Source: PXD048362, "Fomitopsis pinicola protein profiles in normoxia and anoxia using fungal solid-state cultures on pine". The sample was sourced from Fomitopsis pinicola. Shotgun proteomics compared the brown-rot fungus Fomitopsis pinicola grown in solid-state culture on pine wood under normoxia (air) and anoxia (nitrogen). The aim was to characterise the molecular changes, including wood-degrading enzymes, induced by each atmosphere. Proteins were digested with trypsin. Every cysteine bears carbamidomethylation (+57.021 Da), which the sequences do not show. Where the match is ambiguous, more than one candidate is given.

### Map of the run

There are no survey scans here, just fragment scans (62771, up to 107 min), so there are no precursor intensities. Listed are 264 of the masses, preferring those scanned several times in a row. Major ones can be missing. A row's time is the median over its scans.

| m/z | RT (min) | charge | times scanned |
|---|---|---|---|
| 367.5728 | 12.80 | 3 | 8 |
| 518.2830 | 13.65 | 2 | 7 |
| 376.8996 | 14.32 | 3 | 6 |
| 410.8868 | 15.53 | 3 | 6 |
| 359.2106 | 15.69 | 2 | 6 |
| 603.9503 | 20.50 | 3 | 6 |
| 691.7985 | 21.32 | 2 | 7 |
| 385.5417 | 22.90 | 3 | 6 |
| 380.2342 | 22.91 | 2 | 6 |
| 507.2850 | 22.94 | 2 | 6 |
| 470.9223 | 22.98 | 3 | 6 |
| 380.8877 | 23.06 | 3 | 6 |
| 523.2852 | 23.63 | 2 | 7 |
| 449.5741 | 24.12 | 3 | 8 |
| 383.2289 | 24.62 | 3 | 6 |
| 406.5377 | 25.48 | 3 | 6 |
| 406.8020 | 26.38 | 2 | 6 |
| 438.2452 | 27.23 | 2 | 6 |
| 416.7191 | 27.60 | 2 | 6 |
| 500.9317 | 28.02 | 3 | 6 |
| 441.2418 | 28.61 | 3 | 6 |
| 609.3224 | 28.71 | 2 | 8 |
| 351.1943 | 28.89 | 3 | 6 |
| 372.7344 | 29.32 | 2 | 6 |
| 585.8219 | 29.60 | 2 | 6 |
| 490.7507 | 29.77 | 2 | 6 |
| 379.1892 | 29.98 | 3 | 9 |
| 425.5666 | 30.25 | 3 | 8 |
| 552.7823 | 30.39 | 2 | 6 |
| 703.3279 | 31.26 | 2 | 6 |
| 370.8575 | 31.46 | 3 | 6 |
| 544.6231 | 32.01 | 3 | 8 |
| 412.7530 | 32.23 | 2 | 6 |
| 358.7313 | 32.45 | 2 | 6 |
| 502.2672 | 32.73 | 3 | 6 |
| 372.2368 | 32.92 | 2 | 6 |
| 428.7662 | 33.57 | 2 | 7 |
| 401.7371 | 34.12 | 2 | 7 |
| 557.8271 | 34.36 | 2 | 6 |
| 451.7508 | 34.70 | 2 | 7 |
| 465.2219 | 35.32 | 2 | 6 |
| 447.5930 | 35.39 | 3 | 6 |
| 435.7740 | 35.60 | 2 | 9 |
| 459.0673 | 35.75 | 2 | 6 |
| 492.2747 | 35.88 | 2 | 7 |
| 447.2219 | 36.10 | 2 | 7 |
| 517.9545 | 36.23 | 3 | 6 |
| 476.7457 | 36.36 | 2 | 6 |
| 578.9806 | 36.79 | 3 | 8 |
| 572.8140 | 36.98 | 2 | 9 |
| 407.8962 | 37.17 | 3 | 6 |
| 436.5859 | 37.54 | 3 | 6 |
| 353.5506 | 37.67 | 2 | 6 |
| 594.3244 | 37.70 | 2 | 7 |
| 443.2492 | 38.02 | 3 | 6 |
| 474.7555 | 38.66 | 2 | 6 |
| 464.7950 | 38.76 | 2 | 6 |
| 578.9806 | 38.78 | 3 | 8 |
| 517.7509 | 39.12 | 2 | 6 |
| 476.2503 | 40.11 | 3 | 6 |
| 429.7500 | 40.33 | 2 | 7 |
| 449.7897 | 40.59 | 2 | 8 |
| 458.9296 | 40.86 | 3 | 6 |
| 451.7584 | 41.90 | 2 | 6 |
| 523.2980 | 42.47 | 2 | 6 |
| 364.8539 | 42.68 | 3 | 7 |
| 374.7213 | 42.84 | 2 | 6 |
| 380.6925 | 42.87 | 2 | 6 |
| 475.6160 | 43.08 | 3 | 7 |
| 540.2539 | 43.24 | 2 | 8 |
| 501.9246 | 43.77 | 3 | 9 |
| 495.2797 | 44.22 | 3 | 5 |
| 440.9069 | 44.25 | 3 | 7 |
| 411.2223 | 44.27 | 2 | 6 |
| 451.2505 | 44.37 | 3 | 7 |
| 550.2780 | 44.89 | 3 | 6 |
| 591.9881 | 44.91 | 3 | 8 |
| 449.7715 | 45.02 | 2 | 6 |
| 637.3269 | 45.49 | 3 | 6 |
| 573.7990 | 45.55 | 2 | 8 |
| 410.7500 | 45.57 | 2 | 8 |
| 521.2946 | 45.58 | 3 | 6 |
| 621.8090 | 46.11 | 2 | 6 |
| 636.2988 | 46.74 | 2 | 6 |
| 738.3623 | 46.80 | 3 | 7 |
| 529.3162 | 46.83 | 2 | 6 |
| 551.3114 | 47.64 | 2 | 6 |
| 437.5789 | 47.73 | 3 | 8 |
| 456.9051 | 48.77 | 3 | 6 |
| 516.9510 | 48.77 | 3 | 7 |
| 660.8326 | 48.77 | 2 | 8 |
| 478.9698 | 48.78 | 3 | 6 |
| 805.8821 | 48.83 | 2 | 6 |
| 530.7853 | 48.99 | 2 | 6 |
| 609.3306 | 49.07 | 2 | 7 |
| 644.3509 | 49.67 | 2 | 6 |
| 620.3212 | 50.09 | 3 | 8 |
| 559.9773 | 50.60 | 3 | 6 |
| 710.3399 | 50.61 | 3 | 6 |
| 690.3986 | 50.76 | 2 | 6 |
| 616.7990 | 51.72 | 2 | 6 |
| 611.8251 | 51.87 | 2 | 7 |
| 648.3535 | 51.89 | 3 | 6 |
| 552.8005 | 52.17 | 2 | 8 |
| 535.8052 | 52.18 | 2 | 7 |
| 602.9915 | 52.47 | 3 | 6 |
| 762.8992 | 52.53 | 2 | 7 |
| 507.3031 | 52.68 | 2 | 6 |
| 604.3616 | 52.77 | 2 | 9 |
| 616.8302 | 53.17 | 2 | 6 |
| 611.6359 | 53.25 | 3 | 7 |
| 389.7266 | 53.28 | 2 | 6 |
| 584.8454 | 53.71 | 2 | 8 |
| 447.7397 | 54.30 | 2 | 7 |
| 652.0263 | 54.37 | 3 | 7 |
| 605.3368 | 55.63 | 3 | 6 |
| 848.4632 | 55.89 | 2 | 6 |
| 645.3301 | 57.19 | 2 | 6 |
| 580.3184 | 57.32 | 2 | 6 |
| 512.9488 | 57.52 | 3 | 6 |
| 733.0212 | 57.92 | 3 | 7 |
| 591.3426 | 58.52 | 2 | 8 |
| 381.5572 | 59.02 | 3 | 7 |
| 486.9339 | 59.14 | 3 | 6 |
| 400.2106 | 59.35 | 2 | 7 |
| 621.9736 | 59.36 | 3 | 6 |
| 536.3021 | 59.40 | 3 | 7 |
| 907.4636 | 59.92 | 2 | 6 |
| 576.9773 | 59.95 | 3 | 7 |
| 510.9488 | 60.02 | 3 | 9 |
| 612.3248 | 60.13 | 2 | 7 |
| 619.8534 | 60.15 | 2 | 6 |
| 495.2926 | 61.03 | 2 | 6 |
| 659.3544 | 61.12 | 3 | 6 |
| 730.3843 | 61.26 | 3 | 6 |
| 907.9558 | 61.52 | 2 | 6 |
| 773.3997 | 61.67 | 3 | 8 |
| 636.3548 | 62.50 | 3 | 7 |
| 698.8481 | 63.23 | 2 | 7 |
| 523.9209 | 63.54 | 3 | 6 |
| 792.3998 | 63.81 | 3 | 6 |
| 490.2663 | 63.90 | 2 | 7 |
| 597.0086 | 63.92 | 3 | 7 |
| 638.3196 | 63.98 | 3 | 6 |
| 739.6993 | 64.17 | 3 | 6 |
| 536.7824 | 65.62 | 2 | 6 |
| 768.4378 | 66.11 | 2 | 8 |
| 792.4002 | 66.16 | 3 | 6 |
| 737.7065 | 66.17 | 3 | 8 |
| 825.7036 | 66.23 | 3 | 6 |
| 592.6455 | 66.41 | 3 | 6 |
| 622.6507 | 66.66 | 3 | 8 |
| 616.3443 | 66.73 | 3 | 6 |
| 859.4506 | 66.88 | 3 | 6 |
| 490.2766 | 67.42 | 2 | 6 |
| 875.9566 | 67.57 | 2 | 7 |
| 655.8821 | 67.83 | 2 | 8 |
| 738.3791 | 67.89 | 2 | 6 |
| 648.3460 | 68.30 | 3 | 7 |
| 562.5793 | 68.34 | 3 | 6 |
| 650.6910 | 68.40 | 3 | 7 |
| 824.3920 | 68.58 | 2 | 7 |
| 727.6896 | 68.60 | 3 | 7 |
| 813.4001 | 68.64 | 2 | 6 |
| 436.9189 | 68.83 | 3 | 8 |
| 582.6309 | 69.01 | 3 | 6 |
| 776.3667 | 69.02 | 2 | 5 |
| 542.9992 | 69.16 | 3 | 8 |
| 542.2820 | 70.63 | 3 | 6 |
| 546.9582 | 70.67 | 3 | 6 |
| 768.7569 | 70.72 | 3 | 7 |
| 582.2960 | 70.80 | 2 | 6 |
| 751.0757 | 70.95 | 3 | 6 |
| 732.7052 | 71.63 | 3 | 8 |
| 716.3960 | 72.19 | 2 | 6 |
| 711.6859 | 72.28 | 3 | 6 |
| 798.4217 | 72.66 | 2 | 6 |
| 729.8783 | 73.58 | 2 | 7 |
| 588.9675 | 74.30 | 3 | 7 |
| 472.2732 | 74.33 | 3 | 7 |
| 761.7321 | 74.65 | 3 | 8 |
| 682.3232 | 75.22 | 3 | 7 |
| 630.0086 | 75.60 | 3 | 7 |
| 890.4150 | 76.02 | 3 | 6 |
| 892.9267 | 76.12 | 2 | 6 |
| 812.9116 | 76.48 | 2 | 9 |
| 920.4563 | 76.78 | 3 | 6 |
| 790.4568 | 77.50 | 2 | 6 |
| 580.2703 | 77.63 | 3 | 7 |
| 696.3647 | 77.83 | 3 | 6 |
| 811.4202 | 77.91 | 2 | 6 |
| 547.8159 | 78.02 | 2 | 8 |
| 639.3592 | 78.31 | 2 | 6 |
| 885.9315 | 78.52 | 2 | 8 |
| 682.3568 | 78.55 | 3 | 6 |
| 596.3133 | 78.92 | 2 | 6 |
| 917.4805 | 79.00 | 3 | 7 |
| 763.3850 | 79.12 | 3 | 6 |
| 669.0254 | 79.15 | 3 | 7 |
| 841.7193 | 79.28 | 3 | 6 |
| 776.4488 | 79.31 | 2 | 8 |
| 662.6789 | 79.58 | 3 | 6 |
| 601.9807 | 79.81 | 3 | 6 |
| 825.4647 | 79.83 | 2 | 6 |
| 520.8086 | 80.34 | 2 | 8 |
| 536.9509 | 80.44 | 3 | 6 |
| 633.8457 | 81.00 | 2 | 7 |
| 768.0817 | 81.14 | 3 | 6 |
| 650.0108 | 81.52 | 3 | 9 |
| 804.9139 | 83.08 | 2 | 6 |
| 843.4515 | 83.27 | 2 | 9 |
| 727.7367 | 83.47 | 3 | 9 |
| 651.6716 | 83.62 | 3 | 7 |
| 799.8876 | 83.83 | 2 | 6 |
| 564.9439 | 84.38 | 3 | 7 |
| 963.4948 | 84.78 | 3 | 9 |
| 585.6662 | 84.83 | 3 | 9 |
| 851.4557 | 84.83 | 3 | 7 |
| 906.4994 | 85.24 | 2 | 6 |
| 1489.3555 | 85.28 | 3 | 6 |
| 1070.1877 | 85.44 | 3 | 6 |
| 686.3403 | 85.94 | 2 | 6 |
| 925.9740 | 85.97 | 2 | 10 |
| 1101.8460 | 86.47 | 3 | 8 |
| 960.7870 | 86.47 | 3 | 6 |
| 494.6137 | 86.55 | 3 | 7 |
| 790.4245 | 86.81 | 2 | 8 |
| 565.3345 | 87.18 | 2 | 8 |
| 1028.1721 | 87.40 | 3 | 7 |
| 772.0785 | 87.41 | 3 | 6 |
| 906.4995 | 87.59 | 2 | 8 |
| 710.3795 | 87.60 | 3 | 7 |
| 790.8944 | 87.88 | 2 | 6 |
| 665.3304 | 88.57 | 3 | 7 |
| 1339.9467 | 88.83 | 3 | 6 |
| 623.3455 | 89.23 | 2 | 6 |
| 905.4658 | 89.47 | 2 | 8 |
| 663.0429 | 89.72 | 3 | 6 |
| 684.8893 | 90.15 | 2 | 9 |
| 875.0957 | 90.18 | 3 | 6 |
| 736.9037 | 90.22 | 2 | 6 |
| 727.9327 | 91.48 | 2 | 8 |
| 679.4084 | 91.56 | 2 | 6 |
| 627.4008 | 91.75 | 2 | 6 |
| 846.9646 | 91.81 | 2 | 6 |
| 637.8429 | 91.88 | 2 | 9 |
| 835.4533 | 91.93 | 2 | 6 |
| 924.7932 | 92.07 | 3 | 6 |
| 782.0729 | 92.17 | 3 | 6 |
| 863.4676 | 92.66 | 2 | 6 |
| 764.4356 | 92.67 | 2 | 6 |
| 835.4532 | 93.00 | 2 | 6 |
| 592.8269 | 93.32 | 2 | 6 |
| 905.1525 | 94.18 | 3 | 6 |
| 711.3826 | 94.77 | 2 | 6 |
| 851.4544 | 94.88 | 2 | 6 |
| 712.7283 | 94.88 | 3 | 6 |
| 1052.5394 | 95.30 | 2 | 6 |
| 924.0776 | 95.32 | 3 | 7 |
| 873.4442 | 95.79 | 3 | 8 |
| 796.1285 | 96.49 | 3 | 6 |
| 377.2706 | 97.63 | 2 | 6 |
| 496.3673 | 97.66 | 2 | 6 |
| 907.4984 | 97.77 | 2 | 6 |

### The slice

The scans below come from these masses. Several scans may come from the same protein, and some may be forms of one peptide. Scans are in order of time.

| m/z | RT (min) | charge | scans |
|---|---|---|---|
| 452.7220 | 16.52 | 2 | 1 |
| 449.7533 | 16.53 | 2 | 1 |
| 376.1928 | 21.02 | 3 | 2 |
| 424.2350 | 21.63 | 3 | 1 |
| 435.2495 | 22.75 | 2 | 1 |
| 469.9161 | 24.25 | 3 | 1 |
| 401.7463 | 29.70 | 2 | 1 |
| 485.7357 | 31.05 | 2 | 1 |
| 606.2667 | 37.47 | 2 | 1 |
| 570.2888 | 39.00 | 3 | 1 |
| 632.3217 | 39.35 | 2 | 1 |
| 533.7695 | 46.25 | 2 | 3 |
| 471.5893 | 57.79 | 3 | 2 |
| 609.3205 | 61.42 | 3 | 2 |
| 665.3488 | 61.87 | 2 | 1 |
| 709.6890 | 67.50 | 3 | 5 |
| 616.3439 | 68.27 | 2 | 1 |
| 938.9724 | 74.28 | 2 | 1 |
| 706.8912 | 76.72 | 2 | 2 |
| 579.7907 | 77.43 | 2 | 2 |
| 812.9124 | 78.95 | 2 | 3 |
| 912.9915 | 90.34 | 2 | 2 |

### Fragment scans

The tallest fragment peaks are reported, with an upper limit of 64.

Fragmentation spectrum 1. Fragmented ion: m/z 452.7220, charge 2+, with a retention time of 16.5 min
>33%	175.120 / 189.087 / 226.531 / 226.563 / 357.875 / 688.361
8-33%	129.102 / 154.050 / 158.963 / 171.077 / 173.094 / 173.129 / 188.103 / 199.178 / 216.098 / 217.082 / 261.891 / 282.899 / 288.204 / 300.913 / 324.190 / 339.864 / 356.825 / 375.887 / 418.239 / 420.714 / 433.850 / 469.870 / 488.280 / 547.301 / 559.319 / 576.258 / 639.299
Peptide call: SEEAEALR
Conf.: fairly high, 90%
Runners-up: n/a
Protein: Eukaryotic translation initiation factor 3 subunit K (FOMPIDRAFT_1058067, S8G1S3, Fomitopsis schrenkii)
Fragment assignments: 688.361 y6, 175.120 y1, 189.087 a2, 217.082 b2, 559.319 y5, 288.204 y2, 488.280 y4

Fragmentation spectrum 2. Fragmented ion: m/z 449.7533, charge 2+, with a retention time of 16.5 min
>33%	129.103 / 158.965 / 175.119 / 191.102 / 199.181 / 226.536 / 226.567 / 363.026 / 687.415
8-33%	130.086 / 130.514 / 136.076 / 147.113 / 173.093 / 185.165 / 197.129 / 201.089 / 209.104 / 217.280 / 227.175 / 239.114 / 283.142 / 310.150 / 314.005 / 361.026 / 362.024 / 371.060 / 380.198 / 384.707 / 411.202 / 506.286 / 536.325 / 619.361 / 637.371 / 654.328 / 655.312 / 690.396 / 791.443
Peptide call: IITHATATA
Conf.: medium, 70%
Runners-up: n/a
Protein: Eukaryotic translation initiation factor 3 subunit K (FOMPIDRAFT_1058067, S8G1S3, Fomitopsis schrenkii), if the peptide is right
Fragment assignments: 199.181 a2, 191.102 y2, 173.093 y2-H2O, 411.202 internal-THAT, 690.396 b7-H2O, 310.150 internal-THA, 637.371 b6, 619.361 b6-H2O, 536.325 b5, 791.443 b8-H2O, 654.328 y7-H2O, 227.175 b2

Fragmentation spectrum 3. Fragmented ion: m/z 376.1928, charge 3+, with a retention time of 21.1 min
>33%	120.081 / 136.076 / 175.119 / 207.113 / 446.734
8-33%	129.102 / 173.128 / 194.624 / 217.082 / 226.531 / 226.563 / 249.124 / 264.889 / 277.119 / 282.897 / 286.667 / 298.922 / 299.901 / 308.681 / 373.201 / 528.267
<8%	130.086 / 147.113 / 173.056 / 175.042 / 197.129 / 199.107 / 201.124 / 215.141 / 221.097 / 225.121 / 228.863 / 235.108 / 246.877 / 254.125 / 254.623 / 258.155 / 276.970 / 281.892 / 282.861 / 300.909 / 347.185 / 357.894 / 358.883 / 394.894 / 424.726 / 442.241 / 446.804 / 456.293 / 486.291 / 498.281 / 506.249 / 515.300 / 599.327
Peptide call: AYFETPSRR
Conf.: high, 99%
Runners-up: n/a
Protein: Eukaryotic peptide chain release factor GTP-binding subunit (FOMPIDRAFT_1035273, S8EHD3, Fomitopsis schrenkii)
Fragment assignments: 136.076 Imm-Y, 446.734 y7++, 120.081 Imm-F, 207.113 a2, 175.119 y1, 308.681 y5++, 373.201 y6++, 277.119 internal-FE, 528.267 y8++, 249.124 internal-FE-CO, 258.155 y4++, 498.281 y4-NH3, 515.300 y4, 442.241 internal-TPSR, 599.327 y5-NH3, 199.107 internal-TP, 235.108 b2

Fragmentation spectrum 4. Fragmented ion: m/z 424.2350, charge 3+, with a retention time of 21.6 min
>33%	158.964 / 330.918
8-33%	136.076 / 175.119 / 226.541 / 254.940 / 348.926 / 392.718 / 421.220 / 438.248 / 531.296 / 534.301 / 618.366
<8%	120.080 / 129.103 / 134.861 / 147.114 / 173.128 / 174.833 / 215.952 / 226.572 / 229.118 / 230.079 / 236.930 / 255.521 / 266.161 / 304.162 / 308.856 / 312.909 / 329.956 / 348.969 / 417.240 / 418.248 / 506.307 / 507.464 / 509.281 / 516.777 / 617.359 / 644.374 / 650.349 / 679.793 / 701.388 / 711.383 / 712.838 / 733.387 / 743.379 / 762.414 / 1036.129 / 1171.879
Peptide call: RYTILDAPGHK
Conf.: fairly high, 90%
Runners-up: n/a
Protein: Eukaryotic peptide chain release factor GTP-binding subunit (FOMPIDRAFT_1035273, S8EHD3, Fomitopsis schrenkii)
Fragment assignments: 534.301 b4, 136.076 Imm-Y, 421.220 b3, 438.248 y4, 129.103 y1-H2O, 762.414 b6, 506.307 a4, 147.114 y1, 266.161 y2-H2O, 509.281 y5

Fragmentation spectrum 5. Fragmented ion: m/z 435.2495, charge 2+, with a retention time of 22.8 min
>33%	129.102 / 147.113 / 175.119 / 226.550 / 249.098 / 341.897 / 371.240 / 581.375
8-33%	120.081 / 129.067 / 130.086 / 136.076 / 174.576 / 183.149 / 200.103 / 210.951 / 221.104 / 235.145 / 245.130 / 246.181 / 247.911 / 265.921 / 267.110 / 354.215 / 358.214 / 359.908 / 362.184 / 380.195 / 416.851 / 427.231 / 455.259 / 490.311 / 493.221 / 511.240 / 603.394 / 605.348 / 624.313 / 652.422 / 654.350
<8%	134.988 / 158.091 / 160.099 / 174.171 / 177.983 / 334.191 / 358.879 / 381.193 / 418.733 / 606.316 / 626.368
Peptide call: EHIMLVK
Conf.: high, 99%
Runners-up: n/a
Protein: Eukaryotic peptide chain release factor GTP-binding subunit (FOMPIDRAFT_1035273, S8EHD3, Fomitopsis schrenkii)
Fragment assignments: 129.102 y1-H2O, 147.113 y1, 249.098 b2-H2O, 493.221 b4-H2O, 267.110 b2, 130.086 y1-NH3, 362.184 b3-H2O, 603.394 y5, 380.195 b3, 246.181 y2, 511.240 b4, 624.313 b5, 490.311 y4, 606.316 b5-H2O

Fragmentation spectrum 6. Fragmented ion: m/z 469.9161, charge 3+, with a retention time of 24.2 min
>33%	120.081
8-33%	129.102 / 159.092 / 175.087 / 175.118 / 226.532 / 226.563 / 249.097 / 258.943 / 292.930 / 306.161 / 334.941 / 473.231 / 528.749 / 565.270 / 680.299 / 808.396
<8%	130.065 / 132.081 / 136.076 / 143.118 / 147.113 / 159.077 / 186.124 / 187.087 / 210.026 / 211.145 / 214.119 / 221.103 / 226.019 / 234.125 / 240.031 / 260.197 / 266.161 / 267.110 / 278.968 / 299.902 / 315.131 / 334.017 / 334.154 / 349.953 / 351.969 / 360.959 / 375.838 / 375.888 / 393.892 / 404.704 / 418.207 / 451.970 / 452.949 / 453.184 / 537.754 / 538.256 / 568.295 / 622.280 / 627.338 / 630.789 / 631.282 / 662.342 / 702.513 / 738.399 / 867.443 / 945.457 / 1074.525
Peptide call: IGEQLEAVHQQR
Conf.: fairly high, 90%
Runners-up: n/a
Protein: Uncharacterized protein (FOMPIDRAFT_1028464, S8EEY8, Fomitopsis schrenkii)
Fragment assignments: 175.118 y1, 568.295 y4, 867.443 y7, 738.399 y6, 143.118 a2
Apparently also in the isolation window: FWEHKDFQDR, charge 3, m/z 469.89; its peaks: 334.154 b2, 418.207 y3, 565.270 y4, 680.299 y5, 808.396 y6, 945.457 y7

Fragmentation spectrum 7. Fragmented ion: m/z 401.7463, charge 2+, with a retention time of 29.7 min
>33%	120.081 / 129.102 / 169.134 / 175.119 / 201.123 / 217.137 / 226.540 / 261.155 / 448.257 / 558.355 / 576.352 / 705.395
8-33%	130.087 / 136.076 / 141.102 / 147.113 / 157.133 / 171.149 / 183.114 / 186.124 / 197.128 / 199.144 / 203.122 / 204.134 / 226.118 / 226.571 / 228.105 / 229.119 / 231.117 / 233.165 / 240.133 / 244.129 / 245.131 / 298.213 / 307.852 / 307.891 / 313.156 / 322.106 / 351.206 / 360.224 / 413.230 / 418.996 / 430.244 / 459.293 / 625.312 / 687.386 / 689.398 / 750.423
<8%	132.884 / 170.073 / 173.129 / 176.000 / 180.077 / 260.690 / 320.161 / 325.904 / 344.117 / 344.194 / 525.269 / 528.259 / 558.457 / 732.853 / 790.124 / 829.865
Peptide call: LMVVVNK
Conf.: high, 99%
Runners-up: n/a
Protein: Eukaryotic peptide chain release factor GTP-binding subunit (FOMPIDRAFT_1035273, S8EHD3, Fomitopsis schrenkii)
Fragment assignments: 129.102 y1-H2O, 217.137 a2, 261.155 y2, 558.355 y5, 360.224 y3, 147.113 y1, 245.131 b2, 459.293 y4, 689.398 y6, 130.087 y1-NH3, 298.213 internal-VVV, 244.129 y2-NH3, 344.194 b3

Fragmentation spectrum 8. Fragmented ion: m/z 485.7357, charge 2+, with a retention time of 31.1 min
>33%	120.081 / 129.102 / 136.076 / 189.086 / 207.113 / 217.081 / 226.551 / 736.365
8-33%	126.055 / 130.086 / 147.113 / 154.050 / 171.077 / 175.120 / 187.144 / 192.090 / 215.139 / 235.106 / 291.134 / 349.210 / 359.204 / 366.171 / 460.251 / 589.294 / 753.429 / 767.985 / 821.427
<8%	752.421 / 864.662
Relative to scan 3, the neutral mass is about 156.10 Da lighter. Shared peaks include scan 3's b2 and y1. Moved by the same mass: scan 3's y4 to 359.204 (y3 here).
Peptide call: AYFETPSR
Conf.: high, 99%
Runners-up: n/a
Protein: Eukaryotic peptide chain release factor GTP-binding subunit (FOMPIDRAFT_1035273, S8EHD3, Fomitopsis schrenkii)
Fragment assignments: 136.076 Imm-Y, 120.081 Imm-F, 736.365 y6, 207.113 a2, 460.251 y4, 589.294 y5, 235.106 b2, 175.120 y1, 359.204 y3

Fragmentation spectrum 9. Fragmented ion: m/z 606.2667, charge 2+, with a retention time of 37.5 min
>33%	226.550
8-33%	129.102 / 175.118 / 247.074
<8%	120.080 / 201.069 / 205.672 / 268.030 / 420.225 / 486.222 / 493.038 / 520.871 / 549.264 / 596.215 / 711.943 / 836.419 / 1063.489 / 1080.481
Peptide call: MDESTVEWSK
Conf.: high, 99%
Runners-up: n/a
Protein: Eukaryotic peptide chain release factor GTP-binding subunit (FOMPIDRAFT_1035273, S8EHD3, Fomitopsis schrenkii)
Fragment assignments: 247.074 b2, 129.102 y1-H2O, 836.419 y7, 420.225 y3, 1080.481 y9, 549.264 y4

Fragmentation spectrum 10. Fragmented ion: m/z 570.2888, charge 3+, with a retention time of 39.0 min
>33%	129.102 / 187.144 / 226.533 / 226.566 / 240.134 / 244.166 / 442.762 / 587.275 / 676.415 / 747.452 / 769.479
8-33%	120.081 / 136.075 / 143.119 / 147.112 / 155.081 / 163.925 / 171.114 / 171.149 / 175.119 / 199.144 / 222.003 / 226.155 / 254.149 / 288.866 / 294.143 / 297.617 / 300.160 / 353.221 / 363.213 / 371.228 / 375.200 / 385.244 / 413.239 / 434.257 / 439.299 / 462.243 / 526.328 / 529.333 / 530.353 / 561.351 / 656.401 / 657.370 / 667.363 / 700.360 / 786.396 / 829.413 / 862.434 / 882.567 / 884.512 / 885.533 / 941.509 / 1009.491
Peptide call: LHAALESSAELPDEAR
Conf.: fairly high, 90%
Runners-up: n/a
Protein: Exportin-1/Importin-beta-like domain-containing protein (FOMPIDRAFT_1163505, S8E4K2, Fomitopsis schrenkii)
Fragment assignments: 587.275 y5, 175.119 y1, 294.143 y5++, 375.200 y3, 700.360 y6, 862.434 b9-H2O, 1009.491 b10, 829.413 y7

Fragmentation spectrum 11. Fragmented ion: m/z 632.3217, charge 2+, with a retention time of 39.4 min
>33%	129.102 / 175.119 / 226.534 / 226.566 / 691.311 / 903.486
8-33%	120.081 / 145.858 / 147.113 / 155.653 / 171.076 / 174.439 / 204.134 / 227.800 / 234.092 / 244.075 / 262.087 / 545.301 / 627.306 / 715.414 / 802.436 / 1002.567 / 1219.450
Peptide call: CTVTSLGLQER
Conf.: high, 99%
Runners-up: n/a
Protein: Exportin-1/Importin-beta-like domain-containing protein (FOMPIDRAFT_1163505, S8E4K2, Fomitopsis schrenkii)
Fragment assignments: 903.486 y8, 175.119 y1, 802.436 y7, 715.414 y6, 1002.567 y9, 234.092 a2, 244.075 b2-H2O, 262.087 b2, 545.301 y4

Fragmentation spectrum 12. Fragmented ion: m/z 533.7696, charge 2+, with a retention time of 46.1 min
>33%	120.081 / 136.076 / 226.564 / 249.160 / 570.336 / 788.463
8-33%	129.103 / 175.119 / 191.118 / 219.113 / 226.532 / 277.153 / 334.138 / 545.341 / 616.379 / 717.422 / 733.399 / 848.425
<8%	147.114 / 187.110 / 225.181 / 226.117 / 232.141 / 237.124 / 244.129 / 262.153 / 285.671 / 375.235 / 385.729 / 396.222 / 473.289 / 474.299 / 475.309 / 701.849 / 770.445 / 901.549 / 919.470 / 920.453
Peptide call: FADYPQLGR
Conf.: high, 99%
Runners-up: n/a
Protein: Eukaryotic peptide chain release factor GTP-binding subunit (FOMPIDRAFT_1035273, S8EHD3, Fomitopsis schrenkii)
Fragment assignments: 136.076 Imm-Y, 120.081 Imm-F, 570.336 y5, 848.425 y7, 733.399 y6, 334.138 b3, 191.118 a2, 175.119 y1, 219.113 b2, 919.470 y8, 226.117 internal-PQ, 285.671 y5++, 232.141 y2, 396.222 internal-PQLG
Apparently also in the isolation window: YLATAAVLSR, charge 2, m/z 532.81; its peaks: 262.153 y2, 277.153 b2, 375.235 y3, 545.341 y5, 616.379 y6, 717.422 y7, 788.463 y8, 901.549 y9

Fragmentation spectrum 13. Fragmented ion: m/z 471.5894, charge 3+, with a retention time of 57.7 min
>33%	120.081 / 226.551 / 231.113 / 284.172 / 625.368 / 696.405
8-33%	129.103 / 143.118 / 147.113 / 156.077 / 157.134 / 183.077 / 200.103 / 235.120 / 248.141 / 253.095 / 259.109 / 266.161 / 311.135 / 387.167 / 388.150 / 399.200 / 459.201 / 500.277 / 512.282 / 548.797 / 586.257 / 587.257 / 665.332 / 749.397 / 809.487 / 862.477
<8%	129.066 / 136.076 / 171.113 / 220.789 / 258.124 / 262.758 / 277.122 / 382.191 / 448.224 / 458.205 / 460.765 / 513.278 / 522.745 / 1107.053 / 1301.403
Peptide call: QFEAQLAILDHK
Conf.: high, 99%
Runners-up: n/a
Protein: Eukaryotic peptide chain release factor GTP-binding subunit (FOMPIDRAFT_1035273, S8EHD3, Fomitopsis schrenkii)
Fragment assignments: 284.172 y2, 120.081 Imm-F, 696.405 y6, 625.368 y5, 512.282 y4, 809.487 y7, 259.109 b2-NH3, 266.161 y2-H2O, 399.200 y3, 586.257 b5-H2O, 200.103 y3++, 129.103 y1-H2O, 253.095 internal-DH, 388.150 b3-NH3, 147.113 y1, 387.167 b3-H2O, 248.141 a2, 458.205 b4-H2O, 460.765 y8-NH3++, 258.124 b2-H2O

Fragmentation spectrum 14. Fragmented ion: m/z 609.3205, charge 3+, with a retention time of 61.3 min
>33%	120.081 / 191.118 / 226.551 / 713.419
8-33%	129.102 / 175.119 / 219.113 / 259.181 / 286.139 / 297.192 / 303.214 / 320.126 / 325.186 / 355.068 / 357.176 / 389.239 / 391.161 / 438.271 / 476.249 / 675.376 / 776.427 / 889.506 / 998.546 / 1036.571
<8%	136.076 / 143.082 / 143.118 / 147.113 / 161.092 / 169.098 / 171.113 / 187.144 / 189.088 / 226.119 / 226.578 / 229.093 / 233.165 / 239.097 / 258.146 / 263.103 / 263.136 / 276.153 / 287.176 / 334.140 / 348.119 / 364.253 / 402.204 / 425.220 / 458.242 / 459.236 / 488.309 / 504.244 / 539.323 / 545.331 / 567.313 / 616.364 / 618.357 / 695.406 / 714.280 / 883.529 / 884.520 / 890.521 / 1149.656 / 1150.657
Peptide call: STM(+15.99)GGNLLFLTGTVDKR
Conf.: high, 99%
Runners-up: n/a
Protein: Eukaryotic peptide chain release factor GTP-binding subunit (FOMPIDRAFT_1035273, S8EHD3, Fomitopsis schrenkii)
Fragment assignments: 120.081 Imm-F, 776.427 y7, 303.214 y2, 1036.571 y9, 675.376 y6, 889.506 y8, 175.119 y1, 161.092 a2, 258.146 internal-GTV, 189.088 b2, 618.357 y5, 229.093 internal-GGN, 1150.657 y10 isotope, 1149.656 y10
Apparently also in the isolation window: AFDGIPAGVIEK, charge 2, m/z 608.83; its peaks: 147.113 y1, 219.113 b2, 276.153 y2, 334.140 b3, 389.239 y3, 391.161 b4, 488.309 y4, 504.244 b5, 545.331 y5, 616.364 y6, 713.419 y7, 883.529 y9, 998.546 y10

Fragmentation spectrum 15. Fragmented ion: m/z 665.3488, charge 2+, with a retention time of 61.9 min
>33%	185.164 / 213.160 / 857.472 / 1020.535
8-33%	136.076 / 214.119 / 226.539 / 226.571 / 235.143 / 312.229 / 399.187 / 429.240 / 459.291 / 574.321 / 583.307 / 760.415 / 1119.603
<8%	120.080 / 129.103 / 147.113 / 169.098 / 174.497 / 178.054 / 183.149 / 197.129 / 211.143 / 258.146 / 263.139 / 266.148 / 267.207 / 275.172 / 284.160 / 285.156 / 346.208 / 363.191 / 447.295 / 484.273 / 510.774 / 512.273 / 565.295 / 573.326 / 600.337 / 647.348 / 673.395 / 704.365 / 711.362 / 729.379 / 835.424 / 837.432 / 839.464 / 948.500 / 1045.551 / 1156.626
Peptide call: VNAPLMMPISEK
Conf.: fairly high, 90%
Runners-up: n/a
Protein: Eukaryotic peptide chain release factor GTP-binding subunit (FOMPIDRAFT_1035273, S8EHD3, Fomitopsis schrenkii)
Fragment assignments: 214.119 b2, 573.326 y5, 129.103 y1-H2O, 147.113 y1, 948.500 y8, 1045.551 y9, 258.146 y2-H2O, 704.365 y6, 285.156 b3, 363.191 y3

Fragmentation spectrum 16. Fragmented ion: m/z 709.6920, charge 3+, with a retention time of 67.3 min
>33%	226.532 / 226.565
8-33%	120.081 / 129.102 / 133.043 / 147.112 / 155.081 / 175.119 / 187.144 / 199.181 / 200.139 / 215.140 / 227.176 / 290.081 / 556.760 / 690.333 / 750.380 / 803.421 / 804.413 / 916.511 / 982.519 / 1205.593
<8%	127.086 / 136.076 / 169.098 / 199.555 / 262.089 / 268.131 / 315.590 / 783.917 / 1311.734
Peptide call: no confident match

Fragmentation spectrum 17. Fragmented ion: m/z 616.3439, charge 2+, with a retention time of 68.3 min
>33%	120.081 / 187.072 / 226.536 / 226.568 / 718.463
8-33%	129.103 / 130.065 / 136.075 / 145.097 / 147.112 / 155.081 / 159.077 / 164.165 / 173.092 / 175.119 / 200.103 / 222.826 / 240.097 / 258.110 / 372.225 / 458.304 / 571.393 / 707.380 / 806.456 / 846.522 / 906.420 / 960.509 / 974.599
Peptide call: DAAQQFILVAR
Conf.: high, 99%
Runners-up: n/a
Protein: Exportin-1/Importin-beta-like domain-containing protein (FOMPIDRAFT_1163505, S8E4K2, Fomitopsis schrenkii)
Fragment assignments: 120.081 Imm-F, 718.463 y6, 187.072 b2, 846.522 y7, 175.119 y1, 159.077 a2, 571.393 y5, 258.110 b3, 240.097 b3-H2O

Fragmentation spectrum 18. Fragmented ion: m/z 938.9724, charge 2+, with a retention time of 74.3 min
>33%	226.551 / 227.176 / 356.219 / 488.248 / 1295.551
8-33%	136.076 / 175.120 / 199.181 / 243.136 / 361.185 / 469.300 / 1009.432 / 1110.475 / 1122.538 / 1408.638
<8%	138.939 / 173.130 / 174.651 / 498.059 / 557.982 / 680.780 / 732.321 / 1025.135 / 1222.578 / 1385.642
Peptide call: LLEILGQTYNEDPESR
Conf.: high, 99%
Runners-up: n/a
Protein: RNA helicase (FOMPIDRAFT_1159806, S8EHM6, Fomitopsis schrenkii)
Fragment assignments: 488.248 y4, 356.219 b3, 1295.551 y11, 227.176 b2, 1408.638 y12, 1009.432 y8, 199.181 a2, 243.136 internal-LE, 469.300 b4, 1110.475 y9, 136.076 Imm-Y, 175.120 y1, 732.321 y6

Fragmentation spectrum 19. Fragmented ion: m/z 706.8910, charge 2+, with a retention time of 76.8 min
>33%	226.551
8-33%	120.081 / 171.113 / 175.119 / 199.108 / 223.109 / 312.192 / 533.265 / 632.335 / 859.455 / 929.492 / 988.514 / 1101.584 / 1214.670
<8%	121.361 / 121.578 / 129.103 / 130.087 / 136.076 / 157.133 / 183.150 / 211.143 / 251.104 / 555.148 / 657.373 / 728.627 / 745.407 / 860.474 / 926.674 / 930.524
Peptide call: TPLIENLVSGVDR
Conf.: high, 99%
Runners-up: n/a
Protein: Eukaryotic translation initiation factor 3 subunit K (FOMPIDRAFT_1058067, S8G1S3, Fomitopsis schrenkii)
Fragment assignments: 988.514 y9, 312.192 b3, 1101.584 y10, 859.455 y8, 199.108 b2, 632.335 y6, 175.119 y1, 533.265 y5, 1214.670 y11, 171.113 a2, 745.407 y7

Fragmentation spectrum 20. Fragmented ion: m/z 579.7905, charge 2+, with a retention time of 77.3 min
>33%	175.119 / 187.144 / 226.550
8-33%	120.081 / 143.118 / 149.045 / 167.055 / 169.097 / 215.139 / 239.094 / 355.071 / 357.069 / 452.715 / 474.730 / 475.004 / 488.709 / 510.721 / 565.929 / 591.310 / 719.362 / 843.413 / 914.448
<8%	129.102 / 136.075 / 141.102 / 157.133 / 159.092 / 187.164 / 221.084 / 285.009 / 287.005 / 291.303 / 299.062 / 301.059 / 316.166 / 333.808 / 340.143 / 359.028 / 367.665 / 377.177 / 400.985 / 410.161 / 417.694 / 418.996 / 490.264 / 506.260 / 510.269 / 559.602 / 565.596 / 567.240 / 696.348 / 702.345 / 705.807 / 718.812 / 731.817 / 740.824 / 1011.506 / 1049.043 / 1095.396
Peptide call: FPAFWATYR
Conf.: high, 99%
Runners-up: n/a
Protein: Eukaryotic translation initiation factor 3 subunit K (FOMPIDRAFT_1058067, S8G1S3, Fomitopsis schrenkii)
Fragment assignments: 175.119 y1, 914.448 y7, 120.081 Imm-F, 843.413 y6, 136.075 Imm-Y, 696.348 y5, 702.345 b6-H2O, 510.269 y4, 316.166 b3, 1011.506 y8, 506.260 y8++, 159.092 Imm-W

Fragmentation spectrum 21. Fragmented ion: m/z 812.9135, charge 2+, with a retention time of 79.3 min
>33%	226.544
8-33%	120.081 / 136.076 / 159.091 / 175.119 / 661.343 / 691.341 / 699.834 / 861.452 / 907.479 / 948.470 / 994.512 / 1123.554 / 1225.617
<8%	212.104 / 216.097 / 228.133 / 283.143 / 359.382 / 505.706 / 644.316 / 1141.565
Peptide call: LNANAFSFVPGQGFR
Conf.: fairly high, 90%
Runners-up: n/a
Protein: Eukaryotic peptide chain release factor GTP-binding subunit (FOMPIDRAFT_1035273, S8EHD3, Fomitopsis schrenkii)
Fragment assignments: 661.343 y6, 120.081 Imm-F, 994.512 y9, 175.119 y1, 907.479 y8, 228.133 b2, 644.316 y6-NH3

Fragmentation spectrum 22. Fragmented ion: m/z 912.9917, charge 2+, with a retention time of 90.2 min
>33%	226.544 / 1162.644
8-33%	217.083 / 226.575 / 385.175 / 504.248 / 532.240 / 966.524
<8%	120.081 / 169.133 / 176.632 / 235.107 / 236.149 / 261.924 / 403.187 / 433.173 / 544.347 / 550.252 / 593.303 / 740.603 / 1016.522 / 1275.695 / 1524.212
Peptide call: TDVSFIPVSAYTGLNLK
Conf.: fairly high, 90%
Runners-up: n/a
Protein: Eukaryotic peptide chain release factor GTP-binding subunit (FOMPIDRAFT_1035273, S8EHD3, Fomitopsis schrenkii)
Fragment assignments: 1162.644 y11, 217.083 b2, 385.175 b4-H2O, 532.240 b5-H2O, 966.524 y9, 544.347 y5, 120.081 Imm-F, 550.252 b5, 235.107 internal-SF, 403.187 b4

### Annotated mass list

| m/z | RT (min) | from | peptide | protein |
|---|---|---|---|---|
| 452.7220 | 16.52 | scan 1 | SEEAEALR | Eukaryotic translation initiation factor 3 subunit K (S8G1S3) |
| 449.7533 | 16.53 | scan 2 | IITHATATA (uncertain) | Eukaryotic translation initiation factor 3 subunit K (S8G1S3), if the peptide is right |
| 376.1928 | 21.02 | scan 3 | AYFETPSRR | Eukaryotic peptide chain release factor GTP-binding subunit (S8EHD3) |
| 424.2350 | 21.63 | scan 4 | RYTILDAPGHK | Eukaryotic peptide chain release factor GTP-binding subunit (S8EHD3) |
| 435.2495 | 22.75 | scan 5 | EHIMLVK | Eukaryotic peptide chain release factor GTP-binding subunit (S8EHD3) |
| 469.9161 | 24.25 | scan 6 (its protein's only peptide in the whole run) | IGEQLEAVHQQR | Uncharacterized protein (S8EEY8) (rests on one peptide) |
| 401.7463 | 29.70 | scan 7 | LMVVVNK | Eukaryotic peptide chain release factor GTP-binding subunit (S8EHD3) |
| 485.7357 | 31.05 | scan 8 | AYFETPSR | Eukaryotic peptide chain release factor GTP-binding subunit (S8EHD3) |
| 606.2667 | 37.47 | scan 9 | MDESTVEWSK | Eukaryotic peptide chain release factor GTP-binding subunit (S8EHD3) |
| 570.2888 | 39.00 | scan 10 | LHAALESSAELPDEAR | Exportin-1/Importin-beta-like domain-containing protein (S8E4K2) |
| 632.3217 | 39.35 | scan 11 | CTVTSLGLQER | Exportin-1/Importin-beta-like domain-containing protein (S8E4K2) |
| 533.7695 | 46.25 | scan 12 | FADYPQLGR | Eukaryotic peptide chain release factor GTP-binding subunit (S8EHD3) |
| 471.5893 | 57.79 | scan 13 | QFEAQLAILDHK | Eukaryotic peptide chain release factor GTP-binding subunit (S8EHD3) |
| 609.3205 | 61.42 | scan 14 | STM(+15.99)GGNLLFLTGTVDKR | Eukaryotic peptide chain release factor GTP-binding subunit (S8EHD3) |
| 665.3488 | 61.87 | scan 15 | VNAPLMMPISEK | Eukaryotic peptide chain release factor GTP-binding subunit (S8EHD3) |
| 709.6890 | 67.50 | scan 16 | unknown | - |
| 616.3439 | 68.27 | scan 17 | DAAQQFILVAR | Exportin-1/Importin-beta-like domain-containing protein (S8E4K2) |
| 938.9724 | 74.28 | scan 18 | LLEILGQTYNEDPESR | RNA helicase (S8EHM6) |
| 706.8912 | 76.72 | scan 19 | TPLIENLVSGVDR | Eukaryotic translation initiation factor 3 subunit K (S8G1S3) |
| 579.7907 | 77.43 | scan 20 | FPAFWATYR | Eukaryotic translation initiation factor 3 subunit K (S8G1S3) |
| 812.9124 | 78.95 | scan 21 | LNANAFSFVPGQGFR | Eukaryotic peptide chain release factor GTP-binding subunit (S8EHD3) |
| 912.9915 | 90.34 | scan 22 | TDVSFIPVSAYTGLNLK | Eukaryotic peptide chain release factor GTP-binding subunit (S8EHD3) |

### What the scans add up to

- Scans 1, 19 and 20: 3 peptides of Eukaryotic translation initiation factor 3 subunit K (FOMPIDRAFT_1058067, S8G1S3, Fomitopsis schrenkii). These scans cover residues 15-27 and 130-146 of its 244 residues. Scan 2 may belong here too.
- Scans 3, 4, 5, 7, 8, 9, 12, 13, 14, 15, 21 and 22: 12 peptides of Eukaryotic peptide chain release factor GTP-binding subunit (FOMPIDRAFT_1035273, S8EHD3, Fomitopsis schrenkii). These scans cover residues 4-18, 165-181, 222-240, 279-285, 292-308, 331-347, 377-388, 472-483 and 548-556 of its 593 residues.
- Scans 10, 11 and 17: 3 peptides of Exportin-1/Importin-beta-like domain-containing protein (FOMPIDRAFT_1163505, S8E4K2, Fomitopsis schrenkii). These scans cover residues 676-691, 901-911 and 1025-1035 of its 1049 residues.